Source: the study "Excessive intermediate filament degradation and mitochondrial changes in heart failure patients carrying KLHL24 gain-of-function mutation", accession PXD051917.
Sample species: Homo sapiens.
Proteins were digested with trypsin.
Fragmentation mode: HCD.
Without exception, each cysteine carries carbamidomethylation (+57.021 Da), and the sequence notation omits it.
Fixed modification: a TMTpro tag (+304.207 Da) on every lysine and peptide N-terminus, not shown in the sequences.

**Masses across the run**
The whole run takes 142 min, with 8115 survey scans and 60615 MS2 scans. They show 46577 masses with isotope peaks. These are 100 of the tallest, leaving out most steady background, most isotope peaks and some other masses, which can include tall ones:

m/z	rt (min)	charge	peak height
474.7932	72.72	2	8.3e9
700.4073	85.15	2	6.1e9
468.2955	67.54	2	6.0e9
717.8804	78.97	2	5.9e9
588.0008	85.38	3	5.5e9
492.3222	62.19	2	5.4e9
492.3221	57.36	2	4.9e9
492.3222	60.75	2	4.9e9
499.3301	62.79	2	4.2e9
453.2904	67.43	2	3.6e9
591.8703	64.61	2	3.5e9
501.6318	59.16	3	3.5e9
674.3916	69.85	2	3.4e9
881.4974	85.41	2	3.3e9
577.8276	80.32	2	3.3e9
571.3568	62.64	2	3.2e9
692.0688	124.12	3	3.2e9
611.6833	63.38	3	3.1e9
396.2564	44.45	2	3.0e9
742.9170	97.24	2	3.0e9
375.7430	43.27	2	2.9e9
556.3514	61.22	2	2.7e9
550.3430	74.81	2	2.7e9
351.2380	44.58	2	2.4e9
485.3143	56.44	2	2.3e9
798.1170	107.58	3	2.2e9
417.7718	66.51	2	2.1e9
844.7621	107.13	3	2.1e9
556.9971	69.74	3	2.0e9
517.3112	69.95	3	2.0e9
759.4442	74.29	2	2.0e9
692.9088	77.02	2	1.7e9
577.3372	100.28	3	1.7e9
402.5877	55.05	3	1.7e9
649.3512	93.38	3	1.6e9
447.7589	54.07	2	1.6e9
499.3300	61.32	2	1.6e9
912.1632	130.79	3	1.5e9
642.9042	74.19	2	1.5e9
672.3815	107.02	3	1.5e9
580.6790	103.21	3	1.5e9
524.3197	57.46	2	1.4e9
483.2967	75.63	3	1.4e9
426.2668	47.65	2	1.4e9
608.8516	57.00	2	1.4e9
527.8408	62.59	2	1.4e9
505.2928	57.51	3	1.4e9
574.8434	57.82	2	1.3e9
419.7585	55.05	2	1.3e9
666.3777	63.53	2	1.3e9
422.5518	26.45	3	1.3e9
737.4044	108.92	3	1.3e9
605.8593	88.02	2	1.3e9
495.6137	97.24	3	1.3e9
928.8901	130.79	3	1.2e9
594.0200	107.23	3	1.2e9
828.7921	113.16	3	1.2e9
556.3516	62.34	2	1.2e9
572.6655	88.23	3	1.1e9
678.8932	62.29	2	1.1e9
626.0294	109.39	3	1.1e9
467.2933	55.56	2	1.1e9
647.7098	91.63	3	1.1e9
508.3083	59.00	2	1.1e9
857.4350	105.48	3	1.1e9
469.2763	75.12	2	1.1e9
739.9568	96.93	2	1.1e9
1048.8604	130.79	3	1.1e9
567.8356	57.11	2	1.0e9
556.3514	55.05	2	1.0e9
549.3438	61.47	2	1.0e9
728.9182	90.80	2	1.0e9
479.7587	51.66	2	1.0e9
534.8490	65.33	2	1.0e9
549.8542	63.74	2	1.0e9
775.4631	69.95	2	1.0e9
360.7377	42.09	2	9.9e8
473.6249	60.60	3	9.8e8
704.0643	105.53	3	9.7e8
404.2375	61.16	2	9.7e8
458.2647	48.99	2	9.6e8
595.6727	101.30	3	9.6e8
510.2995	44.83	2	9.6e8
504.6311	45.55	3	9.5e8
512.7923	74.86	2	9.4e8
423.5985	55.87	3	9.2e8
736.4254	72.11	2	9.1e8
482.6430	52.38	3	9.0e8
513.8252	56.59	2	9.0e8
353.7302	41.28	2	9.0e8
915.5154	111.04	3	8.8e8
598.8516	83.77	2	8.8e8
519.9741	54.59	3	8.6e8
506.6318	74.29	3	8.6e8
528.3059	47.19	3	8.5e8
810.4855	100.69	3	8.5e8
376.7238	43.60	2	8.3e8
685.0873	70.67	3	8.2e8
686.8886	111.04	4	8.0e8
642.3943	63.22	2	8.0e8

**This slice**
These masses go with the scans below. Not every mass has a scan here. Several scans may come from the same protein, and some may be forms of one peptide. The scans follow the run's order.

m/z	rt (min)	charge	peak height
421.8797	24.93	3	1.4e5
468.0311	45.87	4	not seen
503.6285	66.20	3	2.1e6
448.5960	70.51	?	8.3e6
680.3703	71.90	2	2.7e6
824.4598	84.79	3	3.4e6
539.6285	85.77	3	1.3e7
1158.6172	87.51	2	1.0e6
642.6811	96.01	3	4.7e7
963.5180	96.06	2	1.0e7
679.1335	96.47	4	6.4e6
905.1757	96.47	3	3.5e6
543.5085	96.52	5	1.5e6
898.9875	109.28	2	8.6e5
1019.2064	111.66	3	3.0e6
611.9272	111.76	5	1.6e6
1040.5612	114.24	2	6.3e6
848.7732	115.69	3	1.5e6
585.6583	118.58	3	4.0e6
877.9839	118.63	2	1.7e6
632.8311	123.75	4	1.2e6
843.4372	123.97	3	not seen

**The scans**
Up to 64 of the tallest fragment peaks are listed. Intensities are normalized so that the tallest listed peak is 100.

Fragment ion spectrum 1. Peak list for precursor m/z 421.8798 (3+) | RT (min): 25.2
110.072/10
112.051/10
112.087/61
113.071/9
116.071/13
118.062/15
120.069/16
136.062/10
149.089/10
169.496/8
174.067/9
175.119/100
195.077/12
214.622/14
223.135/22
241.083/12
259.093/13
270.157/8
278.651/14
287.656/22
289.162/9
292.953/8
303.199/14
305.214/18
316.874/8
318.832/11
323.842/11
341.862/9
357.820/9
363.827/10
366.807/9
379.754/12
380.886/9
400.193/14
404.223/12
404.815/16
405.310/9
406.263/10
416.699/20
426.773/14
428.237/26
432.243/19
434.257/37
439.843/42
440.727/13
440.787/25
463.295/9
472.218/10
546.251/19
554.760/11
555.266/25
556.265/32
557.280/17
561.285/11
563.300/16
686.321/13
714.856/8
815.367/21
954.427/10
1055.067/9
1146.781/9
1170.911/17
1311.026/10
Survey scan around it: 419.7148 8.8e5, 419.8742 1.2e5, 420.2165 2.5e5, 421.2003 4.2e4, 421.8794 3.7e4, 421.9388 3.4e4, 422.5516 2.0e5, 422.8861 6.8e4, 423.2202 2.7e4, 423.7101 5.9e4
Best hit: unassigned

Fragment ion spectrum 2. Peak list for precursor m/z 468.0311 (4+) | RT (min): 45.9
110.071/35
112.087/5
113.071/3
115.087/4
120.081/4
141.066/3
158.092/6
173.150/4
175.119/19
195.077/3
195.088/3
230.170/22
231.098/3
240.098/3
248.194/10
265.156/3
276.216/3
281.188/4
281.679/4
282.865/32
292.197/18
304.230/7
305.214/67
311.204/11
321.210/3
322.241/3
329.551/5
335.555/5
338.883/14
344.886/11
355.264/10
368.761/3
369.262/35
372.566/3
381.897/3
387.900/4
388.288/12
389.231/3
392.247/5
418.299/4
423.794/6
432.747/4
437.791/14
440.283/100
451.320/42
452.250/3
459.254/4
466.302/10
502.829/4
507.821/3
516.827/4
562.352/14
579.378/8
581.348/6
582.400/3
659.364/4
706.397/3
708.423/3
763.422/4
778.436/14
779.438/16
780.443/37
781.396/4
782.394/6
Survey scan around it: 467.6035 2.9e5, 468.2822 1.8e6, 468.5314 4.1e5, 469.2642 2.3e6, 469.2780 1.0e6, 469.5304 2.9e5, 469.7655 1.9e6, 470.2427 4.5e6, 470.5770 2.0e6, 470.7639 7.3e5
Best hit: KHGTEEQK (confidence 99%)
Protein: Short/branched chain specific acyl-CoA dehydrogenase, mitochondrial (ACADSB, P45954)
Ion assignments:
110.071	Imm-H
281.679	y2-NH3++
292.197	b2+++
305.214	whole tag
311.204	b3+++
344.886	b4+++
369.262	b1++
387.900	b5+++
437.791	b2++
451.320	y1
466.302	b3++
507.821	b4-H2O++
516.827	b4++
562.352	y2-NH3
579.378	y2
581.348	b5++
708.423	y3

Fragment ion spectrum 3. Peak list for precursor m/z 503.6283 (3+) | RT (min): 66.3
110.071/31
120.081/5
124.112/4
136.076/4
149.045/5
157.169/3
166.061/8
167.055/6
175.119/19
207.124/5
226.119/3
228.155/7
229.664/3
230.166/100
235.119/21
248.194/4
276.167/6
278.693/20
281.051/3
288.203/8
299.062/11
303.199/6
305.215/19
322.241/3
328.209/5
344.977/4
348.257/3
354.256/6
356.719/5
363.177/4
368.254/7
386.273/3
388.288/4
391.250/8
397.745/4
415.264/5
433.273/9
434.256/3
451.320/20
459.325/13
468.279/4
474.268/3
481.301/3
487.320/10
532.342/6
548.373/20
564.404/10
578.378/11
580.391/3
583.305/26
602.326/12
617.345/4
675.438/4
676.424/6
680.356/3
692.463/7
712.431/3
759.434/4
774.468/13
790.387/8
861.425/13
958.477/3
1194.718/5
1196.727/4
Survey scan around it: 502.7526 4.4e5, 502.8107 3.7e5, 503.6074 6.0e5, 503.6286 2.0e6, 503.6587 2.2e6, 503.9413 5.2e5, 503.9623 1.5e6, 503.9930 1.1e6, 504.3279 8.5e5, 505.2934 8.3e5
Best hit: YDPHQIK (confidence 99%)
Protein: Protein WWC3 (WWC3, Q9ULE0)
Ion assignments:
110.071	Imm-H
136.076	Imm-Y
305.215	whole tag
415.264	y4++
451.320	y1
468.279	b1
564.404	y2
583.305	b2
675.438	y3-NH3
680.356	b3
692.463	y3

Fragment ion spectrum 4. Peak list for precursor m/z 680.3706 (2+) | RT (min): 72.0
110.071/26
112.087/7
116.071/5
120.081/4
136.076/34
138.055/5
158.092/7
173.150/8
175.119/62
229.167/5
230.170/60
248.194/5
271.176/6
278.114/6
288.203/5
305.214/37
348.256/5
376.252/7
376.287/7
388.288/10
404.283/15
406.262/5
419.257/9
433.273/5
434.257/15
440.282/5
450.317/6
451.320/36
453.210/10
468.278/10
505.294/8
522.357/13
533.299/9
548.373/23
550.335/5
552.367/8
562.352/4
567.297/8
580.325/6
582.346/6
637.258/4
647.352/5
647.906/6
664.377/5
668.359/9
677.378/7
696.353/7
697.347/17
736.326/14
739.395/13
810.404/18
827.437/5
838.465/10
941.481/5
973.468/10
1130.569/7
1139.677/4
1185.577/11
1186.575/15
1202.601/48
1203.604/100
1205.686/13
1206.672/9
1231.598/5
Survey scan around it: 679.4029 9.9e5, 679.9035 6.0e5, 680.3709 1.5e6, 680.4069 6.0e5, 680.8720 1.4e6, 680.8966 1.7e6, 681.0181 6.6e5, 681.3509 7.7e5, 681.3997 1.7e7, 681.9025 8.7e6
Best hit: NNYNYVIR (confidence 99%)
Protein: Secreted frizzled-related protein 3 (FRZB, Q92765)
Ion assignments:
112.087	Imm-R-NH3
136.076	Imm-Y
158.092	y1-NH3
175.119	y1
271.176	y2-NH3
288.203	y2
305.214	whole tag
419.257	b1
533.299	b2
550.335	y4
647.352	y5-NH3
664.377	y5
668.359	a3
696.353	b3
810.404	b4
827.437	y6
941.481	y7
973.468	b5

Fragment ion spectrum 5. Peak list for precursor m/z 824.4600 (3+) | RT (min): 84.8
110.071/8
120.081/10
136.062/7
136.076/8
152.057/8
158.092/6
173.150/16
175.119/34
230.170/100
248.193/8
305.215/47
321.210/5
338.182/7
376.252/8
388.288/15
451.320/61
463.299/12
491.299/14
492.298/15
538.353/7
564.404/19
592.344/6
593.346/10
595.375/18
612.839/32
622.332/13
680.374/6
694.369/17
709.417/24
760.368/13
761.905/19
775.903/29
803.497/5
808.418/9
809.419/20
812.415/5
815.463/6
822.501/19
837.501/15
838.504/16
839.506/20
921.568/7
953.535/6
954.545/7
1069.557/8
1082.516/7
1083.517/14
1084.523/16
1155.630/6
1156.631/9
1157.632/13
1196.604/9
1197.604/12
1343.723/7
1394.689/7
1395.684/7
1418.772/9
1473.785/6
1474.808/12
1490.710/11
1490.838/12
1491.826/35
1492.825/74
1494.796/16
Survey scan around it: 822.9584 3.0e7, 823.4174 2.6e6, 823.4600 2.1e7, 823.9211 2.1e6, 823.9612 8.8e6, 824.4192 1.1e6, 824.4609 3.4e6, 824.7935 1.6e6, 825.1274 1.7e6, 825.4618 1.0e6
Best hit: ADKEGDYYVLNGSK (confidence 99%)
Protein: Short/branched chain specific acyl-CoA dehydrogenase, mitochondrial (ACADSB, P45954)
Ion assignments:
136.076	Imm-Y
305.215	whole tag
376.252	b1
451.320	y1
538.353	y2
595.375	y3
612.839	b6++
694.369	b7++
709.417	y4
775.903	b8++
822.501	y5
921.568	y6

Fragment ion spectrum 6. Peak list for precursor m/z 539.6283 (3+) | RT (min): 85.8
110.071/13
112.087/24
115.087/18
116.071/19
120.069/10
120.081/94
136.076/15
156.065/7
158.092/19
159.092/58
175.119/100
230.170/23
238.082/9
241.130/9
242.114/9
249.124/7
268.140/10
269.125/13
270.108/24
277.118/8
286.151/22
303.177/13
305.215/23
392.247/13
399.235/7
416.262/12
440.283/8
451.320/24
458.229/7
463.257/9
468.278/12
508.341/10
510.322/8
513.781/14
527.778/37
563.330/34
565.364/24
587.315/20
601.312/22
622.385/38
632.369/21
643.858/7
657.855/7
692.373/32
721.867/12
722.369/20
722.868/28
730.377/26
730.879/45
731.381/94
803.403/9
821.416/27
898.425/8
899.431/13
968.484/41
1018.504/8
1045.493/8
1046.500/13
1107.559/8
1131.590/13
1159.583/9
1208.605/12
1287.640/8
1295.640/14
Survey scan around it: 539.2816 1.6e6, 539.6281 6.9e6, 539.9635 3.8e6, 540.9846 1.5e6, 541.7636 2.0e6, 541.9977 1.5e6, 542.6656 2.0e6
Best hit: STRFEEFLQR (confidence 99%)
Protein: 2-oxoglutarate dehydrogenase complex component E1 (OGDH, Q02218)
Ion assignments:
112.087	Imm-R-NH3
120.081	Imm-F
158.092	y1-NH3
175.119	y1
249.124	internal-FE-CO
277.118	internal-FE
286.151	y2-NH3
303.177	y2
305.215	whole tag
392.247	b1
399.235	y3-NH3
416.262	y3
463.257	b5++
527.778	b6++
563.330	y4
601.312	b7++
632.369	b3-NH3
657.855	b8++
692.373	y5
803.403	y6-H2O
821.416	y6
968.484	y7
1107.559	y8-NH3
1208.605	y9-NH3

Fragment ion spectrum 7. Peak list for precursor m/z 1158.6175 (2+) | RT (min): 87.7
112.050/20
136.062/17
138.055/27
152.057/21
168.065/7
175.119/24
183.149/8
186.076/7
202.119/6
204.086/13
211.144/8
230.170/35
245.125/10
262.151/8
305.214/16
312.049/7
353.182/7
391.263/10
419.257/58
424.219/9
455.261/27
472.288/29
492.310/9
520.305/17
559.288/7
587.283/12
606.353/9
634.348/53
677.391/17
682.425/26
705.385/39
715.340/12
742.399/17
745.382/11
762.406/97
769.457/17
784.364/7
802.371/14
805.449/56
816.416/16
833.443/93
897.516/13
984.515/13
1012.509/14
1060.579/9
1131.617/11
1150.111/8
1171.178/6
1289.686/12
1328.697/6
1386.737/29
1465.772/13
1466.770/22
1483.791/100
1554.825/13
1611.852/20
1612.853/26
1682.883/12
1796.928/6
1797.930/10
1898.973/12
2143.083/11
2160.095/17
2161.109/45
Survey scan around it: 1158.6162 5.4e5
Best hit: NTNAGAPPGTAYQSPLPLSR (confidence 99%)
Protein: 2-oxoglutarate dehydrogenase complex component E1 (OGDH, Q02218)
Ion assignments:
175.119	y1
183.149	internal-PL-CO
211.144	internal-PL
245.125	y2-NH3
262.151	y2
305.214	whole tag
353.182	internal-PPGT
391.263	a1
419.257	b1
424.219	internal-PPGTA
455.261	y4-NH3
472.288	y4
492.310	a2
520.305	b2
587.283	internal-PPGTAY
606.353	a3
634.348	b3
677.391	a4
682.425	y6
705.385	b4
742.399	y14++
745.382	b5-NH3
762.406	b5
769.457	y7
805.449	a6
816.416	b6-NH3
833.443	b6
897.516	y8
1060.579	y9
1131.617	y10
1150.111	parent-NH3++
1289.686	y12
1386.737	y13
1465.772	y14-H2O
1466.770	y14-NH3
1483.791	y14
1554.825	y15
1611.852	y16
1612.853	y16 M+1
1682.883	y17
1796.928	y18
1797.930	y18 M+1

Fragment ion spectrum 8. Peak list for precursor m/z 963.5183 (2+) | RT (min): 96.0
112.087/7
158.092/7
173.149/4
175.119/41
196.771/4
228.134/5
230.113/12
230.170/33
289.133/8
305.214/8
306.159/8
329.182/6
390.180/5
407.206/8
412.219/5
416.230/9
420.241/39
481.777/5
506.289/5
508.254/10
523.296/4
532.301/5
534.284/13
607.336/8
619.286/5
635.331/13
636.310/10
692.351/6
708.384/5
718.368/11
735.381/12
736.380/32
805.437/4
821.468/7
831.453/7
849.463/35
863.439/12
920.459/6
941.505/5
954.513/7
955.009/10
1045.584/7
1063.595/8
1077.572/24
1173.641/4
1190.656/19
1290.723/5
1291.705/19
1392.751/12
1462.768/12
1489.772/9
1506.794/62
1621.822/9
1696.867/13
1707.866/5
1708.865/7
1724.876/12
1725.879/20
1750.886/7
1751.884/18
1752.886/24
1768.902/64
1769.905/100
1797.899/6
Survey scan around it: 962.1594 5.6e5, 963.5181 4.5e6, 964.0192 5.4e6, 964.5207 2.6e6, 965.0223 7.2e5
Best hit: DNTTLLTQVQTTMR (confidence 99%)
Protein: Dynactin subunit 2 (DCTN2, Q13561)
Ion assignments:
112.087	Imm-R-NH3
158.092	y1-NH3
175.119	y1
228.134	internal-QV
230.113	internal-TQ
289.133	y2-NH3
305.214	whole tag
306.159	y2
329.182	internal-TQV
390.180	y3-NH3
407.206	y3
420.241	b1
506.289	a2
508.254	y4
534.284	b2
607.336	a3
619.286	y5-NH3
635.331	b3
636.310	y5
708.384	a4
718.368	b4-H2O
735.381	y6
736.380	b4
821.468	a5
831.453	b5-H2O
849.463	b5
863.439	y7
954.513	parent-H2O++
955.009	parent-NH3++
1045.584	b7-H2O
1063.595	b7
1077.572	y9
1173.641	b8-H2O
1190.656	y10
1290.723	b9
1291.705	y11
1392.751	y12
1489.772	y13-NH3
1506.794	y13

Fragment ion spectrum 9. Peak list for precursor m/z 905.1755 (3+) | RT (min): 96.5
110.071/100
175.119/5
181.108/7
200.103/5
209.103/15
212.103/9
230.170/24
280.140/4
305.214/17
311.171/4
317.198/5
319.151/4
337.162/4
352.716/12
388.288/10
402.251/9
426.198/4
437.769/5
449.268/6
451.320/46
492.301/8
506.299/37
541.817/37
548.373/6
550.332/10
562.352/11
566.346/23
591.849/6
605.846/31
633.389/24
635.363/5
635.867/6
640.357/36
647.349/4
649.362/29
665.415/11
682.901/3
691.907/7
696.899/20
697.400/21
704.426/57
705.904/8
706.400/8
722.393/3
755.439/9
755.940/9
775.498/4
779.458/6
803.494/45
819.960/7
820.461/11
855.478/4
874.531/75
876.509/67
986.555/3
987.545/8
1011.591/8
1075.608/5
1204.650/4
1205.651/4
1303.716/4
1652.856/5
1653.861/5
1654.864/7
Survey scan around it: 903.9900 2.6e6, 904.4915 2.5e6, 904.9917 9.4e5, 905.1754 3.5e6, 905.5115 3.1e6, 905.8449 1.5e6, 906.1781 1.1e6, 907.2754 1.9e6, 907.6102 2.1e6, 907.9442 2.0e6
Best hit: GSLAAVAHAQSLVEAQPNVDK (confidence 99%)
Protein: 2-oxoglutarate dehydrogenase complex component E1 (OGDH, Q02218)
Ion assignments:
110.071	Imm-H
181.108	internal-AH-CO
200.103	internal-AQ
209.103	internal-AH
212.103	internal-PN
280.140	internal-AHA
305.214	whole tag
311.171	internal-PNV
337.162	internal-HAQ
426.198	internal-EAQP
449.268	b2
451.320	y1
506.299	b8++
541.817	b9++
562.352	b3
566.346	y2
605.846	b10++
633.389	b4
640.357	b11-H2O++
649.362	b11++
665.415	y3
696.899	b12-H2O++
697.400	b12-H2O++ M+1
704.426	b5
705.904	b12++
706.400	b12++ M+1
755.439	b13++
755.940	b13++ M+1
775.498	a6
779.458	y4
803.494	b6
819.960	b14++
820.461	b14++ M+1
855.478	b15++
874.531	b7
876.509	y5
986.555	y6-H2O
987.545	y6-NH3
1011.591	b8
1075.608	y7
1204.650	y8
1205.651	y8 M+1
1303.716	y9

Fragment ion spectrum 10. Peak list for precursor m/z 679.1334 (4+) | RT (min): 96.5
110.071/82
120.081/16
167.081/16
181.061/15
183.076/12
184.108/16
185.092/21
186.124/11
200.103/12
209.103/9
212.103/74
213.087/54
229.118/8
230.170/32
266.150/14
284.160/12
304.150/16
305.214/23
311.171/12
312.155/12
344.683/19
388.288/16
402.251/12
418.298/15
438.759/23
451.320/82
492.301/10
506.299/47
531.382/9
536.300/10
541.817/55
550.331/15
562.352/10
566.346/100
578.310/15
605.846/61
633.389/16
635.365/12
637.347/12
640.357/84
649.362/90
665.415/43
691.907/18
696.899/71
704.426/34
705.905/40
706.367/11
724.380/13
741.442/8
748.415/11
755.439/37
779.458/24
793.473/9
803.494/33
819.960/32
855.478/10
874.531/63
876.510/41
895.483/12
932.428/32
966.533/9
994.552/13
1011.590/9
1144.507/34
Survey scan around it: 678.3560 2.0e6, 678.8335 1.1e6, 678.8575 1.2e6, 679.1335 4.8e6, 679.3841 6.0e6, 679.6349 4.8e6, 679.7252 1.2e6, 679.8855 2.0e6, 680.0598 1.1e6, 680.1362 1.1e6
Same neutral mass as scan 9, at another charge and at about the same time. The peaks in common include that scan's b13++, b14++, b15++, y1, y2, y3, y4 and y5.
Best hit: GSLAAVAHAQSLVEAQPNVDK (confidence 99%)
Protein: 2-oxoglutarate dehydrogenase complex component E1 (OGDH, Q02218)
Ion assignments:
110.071	Imm-H
184.108	internal-PN-CO
200.103	internal-AQ
209.103	internal-AH
212.103	internal-PN
229.118	internal-VE
305.214	whole tag
311.171	internal-PNV
438.759	y5++
451.320	y1
506.299	b8++
541.817	b9++
562.352	b3
566.346	y2
605.846	b10++
633.389	b4
640.357	b11-H2O++
649.362	b11++
665.415	y3
696.899	b12-H2O++
704.426	b5
705.905	b12++
755.439	b13++
779.458	y4
803.494	b6
819.960	b14++
855.478	b15++
874.531	b7
876.510	y5
1011.590	b8

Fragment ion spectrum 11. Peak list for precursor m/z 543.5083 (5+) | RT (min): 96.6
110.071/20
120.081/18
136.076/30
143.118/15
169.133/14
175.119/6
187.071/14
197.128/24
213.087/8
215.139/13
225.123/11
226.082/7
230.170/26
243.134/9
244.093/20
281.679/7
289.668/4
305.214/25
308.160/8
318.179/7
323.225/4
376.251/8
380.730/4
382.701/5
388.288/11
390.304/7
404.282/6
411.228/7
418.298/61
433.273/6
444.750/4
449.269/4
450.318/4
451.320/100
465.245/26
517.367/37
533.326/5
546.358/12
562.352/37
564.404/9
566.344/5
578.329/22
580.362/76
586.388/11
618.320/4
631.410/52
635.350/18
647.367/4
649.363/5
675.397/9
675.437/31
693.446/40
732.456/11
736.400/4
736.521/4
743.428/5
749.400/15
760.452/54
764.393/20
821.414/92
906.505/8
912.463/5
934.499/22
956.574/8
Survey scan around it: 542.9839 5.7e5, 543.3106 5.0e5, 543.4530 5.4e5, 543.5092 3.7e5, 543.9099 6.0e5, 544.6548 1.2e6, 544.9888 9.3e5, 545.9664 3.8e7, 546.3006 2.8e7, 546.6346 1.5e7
Same neutral mass as scan 9, at another charge and at about the same time. Recurring here: that scan's b2, b3, b11++, y1 and y2.
Best hit: GSLAAVAHAQSLVEAQPNVDK (confidence 90%)
Protein: 2-oxoglutarate dehydrogenase complex component E1 (OGDH, Q02218)
Ion assignments:
110.071	Imm-H
305.214	whole tag
449.269	b2
451.320	y1
562.352	b3
566.344	y2
649.363	b11++

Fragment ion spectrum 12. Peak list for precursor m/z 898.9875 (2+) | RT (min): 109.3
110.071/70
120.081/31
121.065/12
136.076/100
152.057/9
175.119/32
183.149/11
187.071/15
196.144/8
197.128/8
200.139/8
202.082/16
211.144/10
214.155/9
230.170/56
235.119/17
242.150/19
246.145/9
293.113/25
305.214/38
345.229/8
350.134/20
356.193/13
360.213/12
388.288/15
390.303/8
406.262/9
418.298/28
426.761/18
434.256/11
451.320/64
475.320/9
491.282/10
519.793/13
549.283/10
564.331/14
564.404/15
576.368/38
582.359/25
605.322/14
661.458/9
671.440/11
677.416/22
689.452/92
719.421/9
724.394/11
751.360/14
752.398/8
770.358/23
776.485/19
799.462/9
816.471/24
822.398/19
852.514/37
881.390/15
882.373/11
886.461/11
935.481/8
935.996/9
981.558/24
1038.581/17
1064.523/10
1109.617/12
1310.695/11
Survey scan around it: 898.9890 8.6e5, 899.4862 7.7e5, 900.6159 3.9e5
Best hit: IGTIYEGASNIQLN (confidence 99%)
Protein: Short/branched chain specific acyl-CoA dehydrogenase, mitochondrial (ACADSB, P45954)
Ion assignments:
136.076	Imm-Y
246.145	y2
305.214	whole tag
350.134	internal-YEG
356.193	y3-H2O
390.303	a1
418.298	b1
475.320	b2
576.368	b3
661.458	a4
671.440	b4-H2O
689.452	b4
852.514	b5
981.558	b6
1038.581	b7
1109.617	b8
1310.695	b10

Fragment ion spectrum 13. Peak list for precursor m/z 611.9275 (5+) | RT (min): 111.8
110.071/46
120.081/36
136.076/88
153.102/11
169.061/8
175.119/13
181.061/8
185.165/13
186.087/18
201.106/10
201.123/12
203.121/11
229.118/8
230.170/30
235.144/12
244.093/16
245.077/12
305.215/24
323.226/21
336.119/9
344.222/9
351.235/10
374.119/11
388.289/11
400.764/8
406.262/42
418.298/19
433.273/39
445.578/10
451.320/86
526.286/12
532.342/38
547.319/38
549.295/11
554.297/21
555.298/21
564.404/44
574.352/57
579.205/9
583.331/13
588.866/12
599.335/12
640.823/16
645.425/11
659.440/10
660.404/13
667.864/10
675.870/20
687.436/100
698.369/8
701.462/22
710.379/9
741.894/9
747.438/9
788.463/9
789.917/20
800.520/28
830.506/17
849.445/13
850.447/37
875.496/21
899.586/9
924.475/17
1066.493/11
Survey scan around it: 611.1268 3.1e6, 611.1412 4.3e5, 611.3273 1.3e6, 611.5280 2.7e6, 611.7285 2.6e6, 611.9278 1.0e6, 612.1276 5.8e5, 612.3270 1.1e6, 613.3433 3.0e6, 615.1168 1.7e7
Best hit: TPALIVYGDQDPMGQTSFEHLK (confidence 99%)
Protein: Putative protein-lysine deacylase ABHD14B (ABHD14B, Q96IU4)
Ion assignments:
110.071	Imm-H
120.081	Imm-F
136.076	Imm-Y
186.087	internal-GQ
244.093	internal-DQ
305.215	whole tag
336.119	internal-YGD
351.235	y3++
406.262	b1
451.320	y1
564.404	y2
574.352	b3
583.331	y7++
659.440	a4
675.870	y9++
687.436	b4
701.462	y3
789.917	y11++
800.520	b5
830.506	y4
899.586	b6

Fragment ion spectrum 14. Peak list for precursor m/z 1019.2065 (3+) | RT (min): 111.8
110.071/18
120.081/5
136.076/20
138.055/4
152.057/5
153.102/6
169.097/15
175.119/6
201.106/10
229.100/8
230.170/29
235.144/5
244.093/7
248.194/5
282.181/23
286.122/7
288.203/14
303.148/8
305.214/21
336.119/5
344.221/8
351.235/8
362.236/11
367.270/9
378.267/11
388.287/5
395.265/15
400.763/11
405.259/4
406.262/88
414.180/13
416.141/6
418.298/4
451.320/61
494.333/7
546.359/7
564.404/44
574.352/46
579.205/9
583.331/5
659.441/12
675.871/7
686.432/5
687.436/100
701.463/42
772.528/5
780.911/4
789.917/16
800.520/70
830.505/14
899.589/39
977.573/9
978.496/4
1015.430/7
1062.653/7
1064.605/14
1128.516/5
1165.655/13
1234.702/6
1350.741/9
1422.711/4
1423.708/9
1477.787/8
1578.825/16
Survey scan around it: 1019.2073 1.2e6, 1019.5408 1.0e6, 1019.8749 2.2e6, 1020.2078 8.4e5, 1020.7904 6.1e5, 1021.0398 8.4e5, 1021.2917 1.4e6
The same neutral mass as scan 13, in a different charge state and at about the same time. Recurring here: scan 13's y1, y2, y3, y3++, y4, y7++, y9++ and y11++.
Best hit: TPALIVYGDQDPMGQTSFEHLK (confidence 99%)
Protein: Putative protein-lysine deacylase ABHD14B (ABHD14B, Q96IU4)
Ion assignments:
110.071	Imm-H
120.081	Imm-F
136.076	Imm-Y
169.097	internal-PA
201.106	internal-PM-CO
229.100	internal-PM
244.093	internal-DQ
282.181	internal-PAL
286.122	internal-PMG
305.214	whole tag
336.119	internal-YGD
351.235	y3++
378.267	a1
395.265	internal-PALI
406.262	b1
414.180	internal-FEH
416.141	internal-GDQD
451.320	y1
494.333	internal-PALIV
546.359	a3
564.404	y2
574.352	b3
583.331	y7++
659.441	a4
675.871	y9++
687.436	b4
701.463	y3
772.528	a5
780.911	y11-H2O++
789.917	y11++
800.520	b5
830.505	y4
899.589	b6
977.573	y5
1062.653	b7
1064.605	y6
1165.655	y7
1234.702	b9
1350.741	y9
1477.787	b11
1578.825	y11

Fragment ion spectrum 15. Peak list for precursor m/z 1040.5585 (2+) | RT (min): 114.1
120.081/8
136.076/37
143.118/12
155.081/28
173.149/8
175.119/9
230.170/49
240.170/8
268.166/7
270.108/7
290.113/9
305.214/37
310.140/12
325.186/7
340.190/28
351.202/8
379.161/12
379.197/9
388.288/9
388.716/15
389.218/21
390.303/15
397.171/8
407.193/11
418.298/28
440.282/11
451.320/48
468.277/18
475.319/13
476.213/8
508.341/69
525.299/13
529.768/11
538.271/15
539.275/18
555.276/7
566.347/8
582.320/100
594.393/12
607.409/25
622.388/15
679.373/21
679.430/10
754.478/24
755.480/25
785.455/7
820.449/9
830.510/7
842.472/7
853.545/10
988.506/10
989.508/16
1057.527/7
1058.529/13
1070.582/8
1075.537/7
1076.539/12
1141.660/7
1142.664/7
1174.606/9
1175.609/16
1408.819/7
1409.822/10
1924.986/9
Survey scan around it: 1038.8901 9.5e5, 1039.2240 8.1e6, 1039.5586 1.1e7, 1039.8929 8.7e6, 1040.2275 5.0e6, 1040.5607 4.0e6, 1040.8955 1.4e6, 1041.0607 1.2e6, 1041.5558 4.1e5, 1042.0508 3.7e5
Best hit: LGFYGLDESDLDK (confidence 99%)
Protein: 2-oxoglutarate dehydrogenase complex component E1 (OGDH, Q02218)
Ion assignments:
120.081	Imm-F
136.076	Imm-Y
305.214	whole tag
390.303	a1
418.298	b1
451.320	y1
475.319	b2
566.347	y2
594.393	a3
622.388	b3
679.430	y3
785.455	b4
842.472	b5
1070.582	b7
Looks chimeric with: YGGPPPDSVYSGVQPGIGTEVFVGK, charge 3, m/z 1039.22; its peaks: y2 508.341, b2 525.299, b3 582.320, y3 607.409, b4 679.373, y4 754.478, y5 853.545, b7 988.506, b8 1075.537, b9 1174.606

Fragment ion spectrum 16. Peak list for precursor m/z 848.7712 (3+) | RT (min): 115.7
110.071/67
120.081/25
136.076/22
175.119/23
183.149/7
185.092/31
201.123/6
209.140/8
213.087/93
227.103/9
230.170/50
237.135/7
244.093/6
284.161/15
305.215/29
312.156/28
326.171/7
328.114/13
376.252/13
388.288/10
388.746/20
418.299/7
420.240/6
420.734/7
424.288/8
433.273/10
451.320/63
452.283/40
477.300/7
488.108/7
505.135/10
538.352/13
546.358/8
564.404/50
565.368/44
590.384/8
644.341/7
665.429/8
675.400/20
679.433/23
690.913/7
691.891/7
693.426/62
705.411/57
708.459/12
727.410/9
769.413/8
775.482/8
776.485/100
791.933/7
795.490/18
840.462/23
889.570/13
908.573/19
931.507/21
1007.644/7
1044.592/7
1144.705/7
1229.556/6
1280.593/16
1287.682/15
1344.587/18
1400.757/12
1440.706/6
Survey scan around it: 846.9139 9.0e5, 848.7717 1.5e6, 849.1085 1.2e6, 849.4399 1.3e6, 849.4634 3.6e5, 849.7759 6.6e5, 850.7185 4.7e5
Best hit: FLQM[Oxidation]CNDDPDVLPDLK (confidence 99%)
Protein: 2-oxoglutarate dehydrogenase complex component E1 (OGDH, Q02218)
Ion assignments:
120.081	Imm-F
305.215	whole tag
312.156	internal-PDV
326.171	internal-LPD
328.114	internal-DDP
388.746	y4++
424.288	a1
451.320	y1
452.283	b1
505.135	internal-CNDD
564.404	y2
565.368	b2
665.429	a3
679.433	y3
693.426	b3
776.485	y4
840.462	b4
889.570	y5
1229.556	b7
1280.593	b8-CH4SO
1344.587	b8

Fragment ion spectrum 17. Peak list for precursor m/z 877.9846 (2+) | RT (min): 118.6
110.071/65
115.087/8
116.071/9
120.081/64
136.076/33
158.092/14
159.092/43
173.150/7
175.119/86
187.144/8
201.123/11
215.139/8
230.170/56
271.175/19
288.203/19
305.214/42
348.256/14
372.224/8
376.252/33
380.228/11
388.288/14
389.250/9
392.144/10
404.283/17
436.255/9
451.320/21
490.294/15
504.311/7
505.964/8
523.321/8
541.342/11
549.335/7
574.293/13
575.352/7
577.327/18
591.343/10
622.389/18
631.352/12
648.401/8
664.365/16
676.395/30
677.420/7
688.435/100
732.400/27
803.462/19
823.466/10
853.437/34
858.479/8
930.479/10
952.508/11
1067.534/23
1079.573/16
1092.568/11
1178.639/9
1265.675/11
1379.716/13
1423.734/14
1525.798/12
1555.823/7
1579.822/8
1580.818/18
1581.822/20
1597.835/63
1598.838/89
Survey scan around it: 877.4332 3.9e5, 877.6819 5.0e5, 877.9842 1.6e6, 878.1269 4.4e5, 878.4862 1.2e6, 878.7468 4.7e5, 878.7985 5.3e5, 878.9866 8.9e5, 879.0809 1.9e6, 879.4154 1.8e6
Best hit: ANSVFEDLSVTLR (confidence 99%)
Protein: Renin receptor (ATP6AP2, O75787)
Ion assignments:
120.081	Imm-F
158.092	y1-NH3
175.119	y1
187.144	internal-TL-CO
201.123	internal-LS
215.139	internal-TL
271.175	y2-NH3
288.203	y2
305.214	whole tag
348.256	a1
372.224	y3-NH3
376.252	b1
389.250	y3
392.144	internal-FED
490.294	b2
549.335	a3
575.352	y5
577.327	b3
648.401	a4
676.395	b4
688.435	y6
803.462	y7
823.466	b5
952.508	b6
1067.534	b7
1079.573	y9
1178.639	y10
1265.675	y11
1379.716	y12
Looks chimeric with: AQSFDVASVPPVAEWAVPQSSR, charge 3, m/z 878.13; its peaks: b2 504.311, y5 574.293, b3 591.343, b5 853.437, y8 930.479, y13 1423.734

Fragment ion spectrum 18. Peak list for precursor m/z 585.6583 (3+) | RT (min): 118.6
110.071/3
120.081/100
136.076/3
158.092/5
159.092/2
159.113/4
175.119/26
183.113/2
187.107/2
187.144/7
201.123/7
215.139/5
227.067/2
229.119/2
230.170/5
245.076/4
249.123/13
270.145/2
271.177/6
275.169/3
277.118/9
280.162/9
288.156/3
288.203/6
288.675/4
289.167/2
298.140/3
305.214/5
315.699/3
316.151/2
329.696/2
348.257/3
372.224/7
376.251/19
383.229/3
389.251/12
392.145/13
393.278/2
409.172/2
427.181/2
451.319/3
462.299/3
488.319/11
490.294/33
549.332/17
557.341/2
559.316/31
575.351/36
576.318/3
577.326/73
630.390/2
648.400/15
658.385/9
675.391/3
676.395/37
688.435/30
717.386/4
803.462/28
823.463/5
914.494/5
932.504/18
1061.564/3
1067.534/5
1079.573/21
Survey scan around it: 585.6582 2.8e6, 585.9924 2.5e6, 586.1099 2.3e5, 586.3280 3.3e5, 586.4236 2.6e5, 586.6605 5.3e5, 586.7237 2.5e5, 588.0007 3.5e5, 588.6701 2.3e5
Same neutral mass as scan 17, at another charge and at about the same time. The peaks in common include that scan's b7, y1, y2, y3, y5, y6, y7 and y9.
Best hit: ANSVFEDLSVTLR (confidence 99%)
Protein: Renin receptor (ATP6AP2, O75787)
Ion assignments:
120.081	Imm-F
158.092	y1-NH3
159.113	internal-SV-CO
175.119	y1
183.113	internal-LS-H2O
187.107	internal-SV
187.144	internal-TL-CO
201.123	internal-LS
215.139	internal-TL
227.067	internal-ED-H2O
229.119	internal-DL
245.076	internal-ED
249.123	internal-FE-CO
270.145	internal-SVT-H2O
271.177	y2-NH3
277.118	internal-FE
288.156	internal-SVT
288.203	y2
298.140	internal-DLS-H2O
305.214	whole tag
316.151	internal-DLS
348.257	a1
372.224	y3-NH3
376.251	b1
389.251	y3
392.145	internal-FED
462.299	a2
488.319	y4
490.294	b2
549.332	a3
557.341	y5-H2O
559.316	b3-H2O
575.351	y5
577.326	b3
648.400	a4
658.385	b4-H2O
676.395	b4
688.435	y6
803.462	y7
823.463	b5
914.494	y8-H2O
932.504	y8
1061.564	y9-H2O
1067.534	b7
1079.573	y9

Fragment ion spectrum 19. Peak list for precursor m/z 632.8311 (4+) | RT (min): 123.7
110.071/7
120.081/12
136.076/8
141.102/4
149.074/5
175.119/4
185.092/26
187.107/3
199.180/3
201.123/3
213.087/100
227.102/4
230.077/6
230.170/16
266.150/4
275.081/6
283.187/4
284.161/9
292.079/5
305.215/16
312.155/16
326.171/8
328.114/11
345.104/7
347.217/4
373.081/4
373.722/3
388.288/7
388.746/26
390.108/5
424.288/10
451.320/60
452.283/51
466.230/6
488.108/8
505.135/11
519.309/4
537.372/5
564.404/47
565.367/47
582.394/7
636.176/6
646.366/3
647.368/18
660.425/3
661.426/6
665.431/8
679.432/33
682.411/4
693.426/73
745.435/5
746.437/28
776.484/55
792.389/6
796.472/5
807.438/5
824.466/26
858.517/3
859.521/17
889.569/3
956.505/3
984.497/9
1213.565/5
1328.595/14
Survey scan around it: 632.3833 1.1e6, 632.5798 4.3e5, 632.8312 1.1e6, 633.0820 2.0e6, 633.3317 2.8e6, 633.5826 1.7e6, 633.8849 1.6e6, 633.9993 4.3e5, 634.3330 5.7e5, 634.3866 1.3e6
Against scan 16, the neutral mass is about 16.00 Da lighter. The peaks in common include that scan's b2, b3, y1, y2, y3, y4, y4++ and y5. Moved by the same mass: that scan's b4 to 824.466, b7 to 1213.565, b8 to 1328.595.
Best hit: FLQMCNDDPDVLPDLK (confidence 99%)
Protein: 2-oxoglutarate dehydrogenase complex component E1 (OGDH, Q02218)
Ion assignments:
120.081	Imm-F
185.092	internal-DP-CO
213.087	internal-DP
230.077	internal-ND
275.081	internal-CN
292.079	internal-MC
305.215	whole tag
312.155	internal-PDV
326.171	internal-LPD
328.114	internal-DDP
345.104	internal-NDD
388.746	y4++
390.108	internal-CND
424.288	a1
451.320	y1
452.283	b1
505.135	internal-CNDD
537.372	a2
564.404	y2
565.367	b2
661.426	y3-H2O
665.431	a3
679.432	y3
693.426	b3
776.484	y4
796.472	a4
807.438	b4-NH3
824.466	b4
889.569	y5
956.505	a5
984.497	b5
1213.565	b7
1328.595	b8

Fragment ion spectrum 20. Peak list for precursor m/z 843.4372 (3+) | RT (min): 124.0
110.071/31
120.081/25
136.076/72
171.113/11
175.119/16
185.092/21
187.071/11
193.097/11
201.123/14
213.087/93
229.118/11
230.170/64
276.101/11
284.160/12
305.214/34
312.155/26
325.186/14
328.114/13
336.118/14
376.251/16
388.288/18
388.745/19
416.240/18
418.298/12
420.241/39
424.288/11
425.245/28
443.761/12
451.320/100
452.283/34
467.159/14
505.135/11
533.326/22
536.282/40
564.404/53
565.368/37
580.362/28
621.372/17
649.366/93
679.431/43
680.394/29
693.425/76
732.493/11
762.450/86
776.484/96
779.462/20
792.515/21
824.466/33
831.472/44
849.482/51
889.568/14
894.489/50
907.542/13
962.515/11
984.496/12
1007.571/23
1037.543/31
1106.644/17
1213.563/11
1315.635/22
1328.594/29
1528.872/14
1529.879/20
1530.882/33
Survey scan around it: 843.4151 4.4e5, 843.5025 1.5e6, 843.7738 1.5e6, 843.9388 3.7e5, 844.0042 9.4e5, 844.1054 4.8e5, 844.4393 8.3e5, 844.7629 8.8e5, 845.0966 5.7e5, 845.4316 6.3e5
The same neutral mass as scan 19, in a different charge state and at about the same time. Recurring here: that scan's b7, b8, y1, y2, y3, y4, y4++ and y5.
Best hit: FLQMCNDDPDVLPDLK (confidence 99%)
Protein: 2-oxoglutarate dehydrogenase complex component E1 (OGDH, Q02218)
Ion assignments:
120.081	Imm-F
305.214	whole tag
312.155	internal-PDV
328.114	internal-DDP
388.745	y4++
424.288	a1
451.320	y1
452.283	b1
505.135	internal-CNDD
564.404	y2
565.368	b2
649.366	y9-H2O++
679.431	y3
693.425	b3
776.484	y4
824.466	b4
889.568	y5
984.496	b5
1213.563	b7
1328.594	b8
Looks chimeric with: DLFVDLVEK, charge 2, m/z 843.50; its peaks: b2 533.326, y2 580.362, b3 680.394, b4 779.462, y4 792.515, b5 894.489, y5 907.542, b6 1007.571, b7 1106.644

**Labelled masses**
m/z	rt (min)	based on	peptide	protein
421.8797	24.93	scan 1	not assigned	-
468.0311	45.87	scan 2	KHGTEEQK	ACADSB
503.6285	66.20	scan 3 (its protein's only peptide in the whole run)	YDPHQIK	WWC3 (rests on one peptide)
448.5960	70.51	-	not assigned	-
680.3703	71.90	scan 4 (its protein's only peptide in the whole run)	NNYNYVIR	FRZB (rests on one peptide)
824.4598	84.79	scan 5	ADKEGDYYVLNGSK	ACADSB
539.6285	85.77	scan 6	STRFEEFLQR	OGDH
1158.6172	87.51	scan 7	NTNAGAPPGTAYQSPLPLSR	OGDH
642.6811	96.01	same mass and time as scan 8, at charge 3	DNTTLLTQVQTTMR	DCTN2
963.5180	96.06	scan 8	DNTTLLTQVQTTMR	DCTN2
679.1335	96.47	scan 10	GSLAAVAHAQSLVEAQPNVDK	OGDH
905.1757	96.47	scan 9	GSLAAVAHAQSLVEAQPNVDK	OGDH
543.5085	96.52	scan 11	GSLAAVAHAQSLVEAQPNVDK	OGDH
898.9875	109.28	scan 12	IGTIYEGASNIQLN	ACADSB
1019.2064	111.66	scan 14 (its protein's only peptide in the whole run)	TPALIVYGDQDPMGQTSFEHLK	ABHD14B (rests on one peptide)
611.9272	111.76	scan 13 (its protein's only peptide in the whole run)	TPALIVYGDQDPMGQTSFEHLK	ABHD14B (rests on one peptide)
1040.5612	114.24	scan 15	LGFYGLDESDLDK	OGDH
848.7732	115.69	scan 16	FLQM[Oxidation]CNDDPDVLPDLK	OGDH
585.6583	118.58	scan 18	ANSVFEDLSVTLR	ATP6AP2
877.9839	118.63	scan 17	ANSVFEDLSVTLR	ATP6AP2
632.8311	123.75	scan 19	FLQMCNDDPDVLPDLK	OGDH
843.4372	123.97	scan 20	FLQMCNDDPDVLPDLK	OGDH

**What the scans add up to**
- Scans 2, 5 and 12: 3 peptides of Short/branched chain specific acyl-CoA dehydrogenase, mitochondrial (ACADSB, P45954). These scans cover residues 152-159, 192-205 and 409-422 of its 432 residues.
- Scans 6, 7, 9, 10, 11, 15, 16, 19 and 20: 5 peptides of 2-oxoglutarate dehydrogenase complex component E1 (OGDH, Q02218). These scans cover residues 82-122, 172-184, 261-270 and 798-813 of its 1023 residues.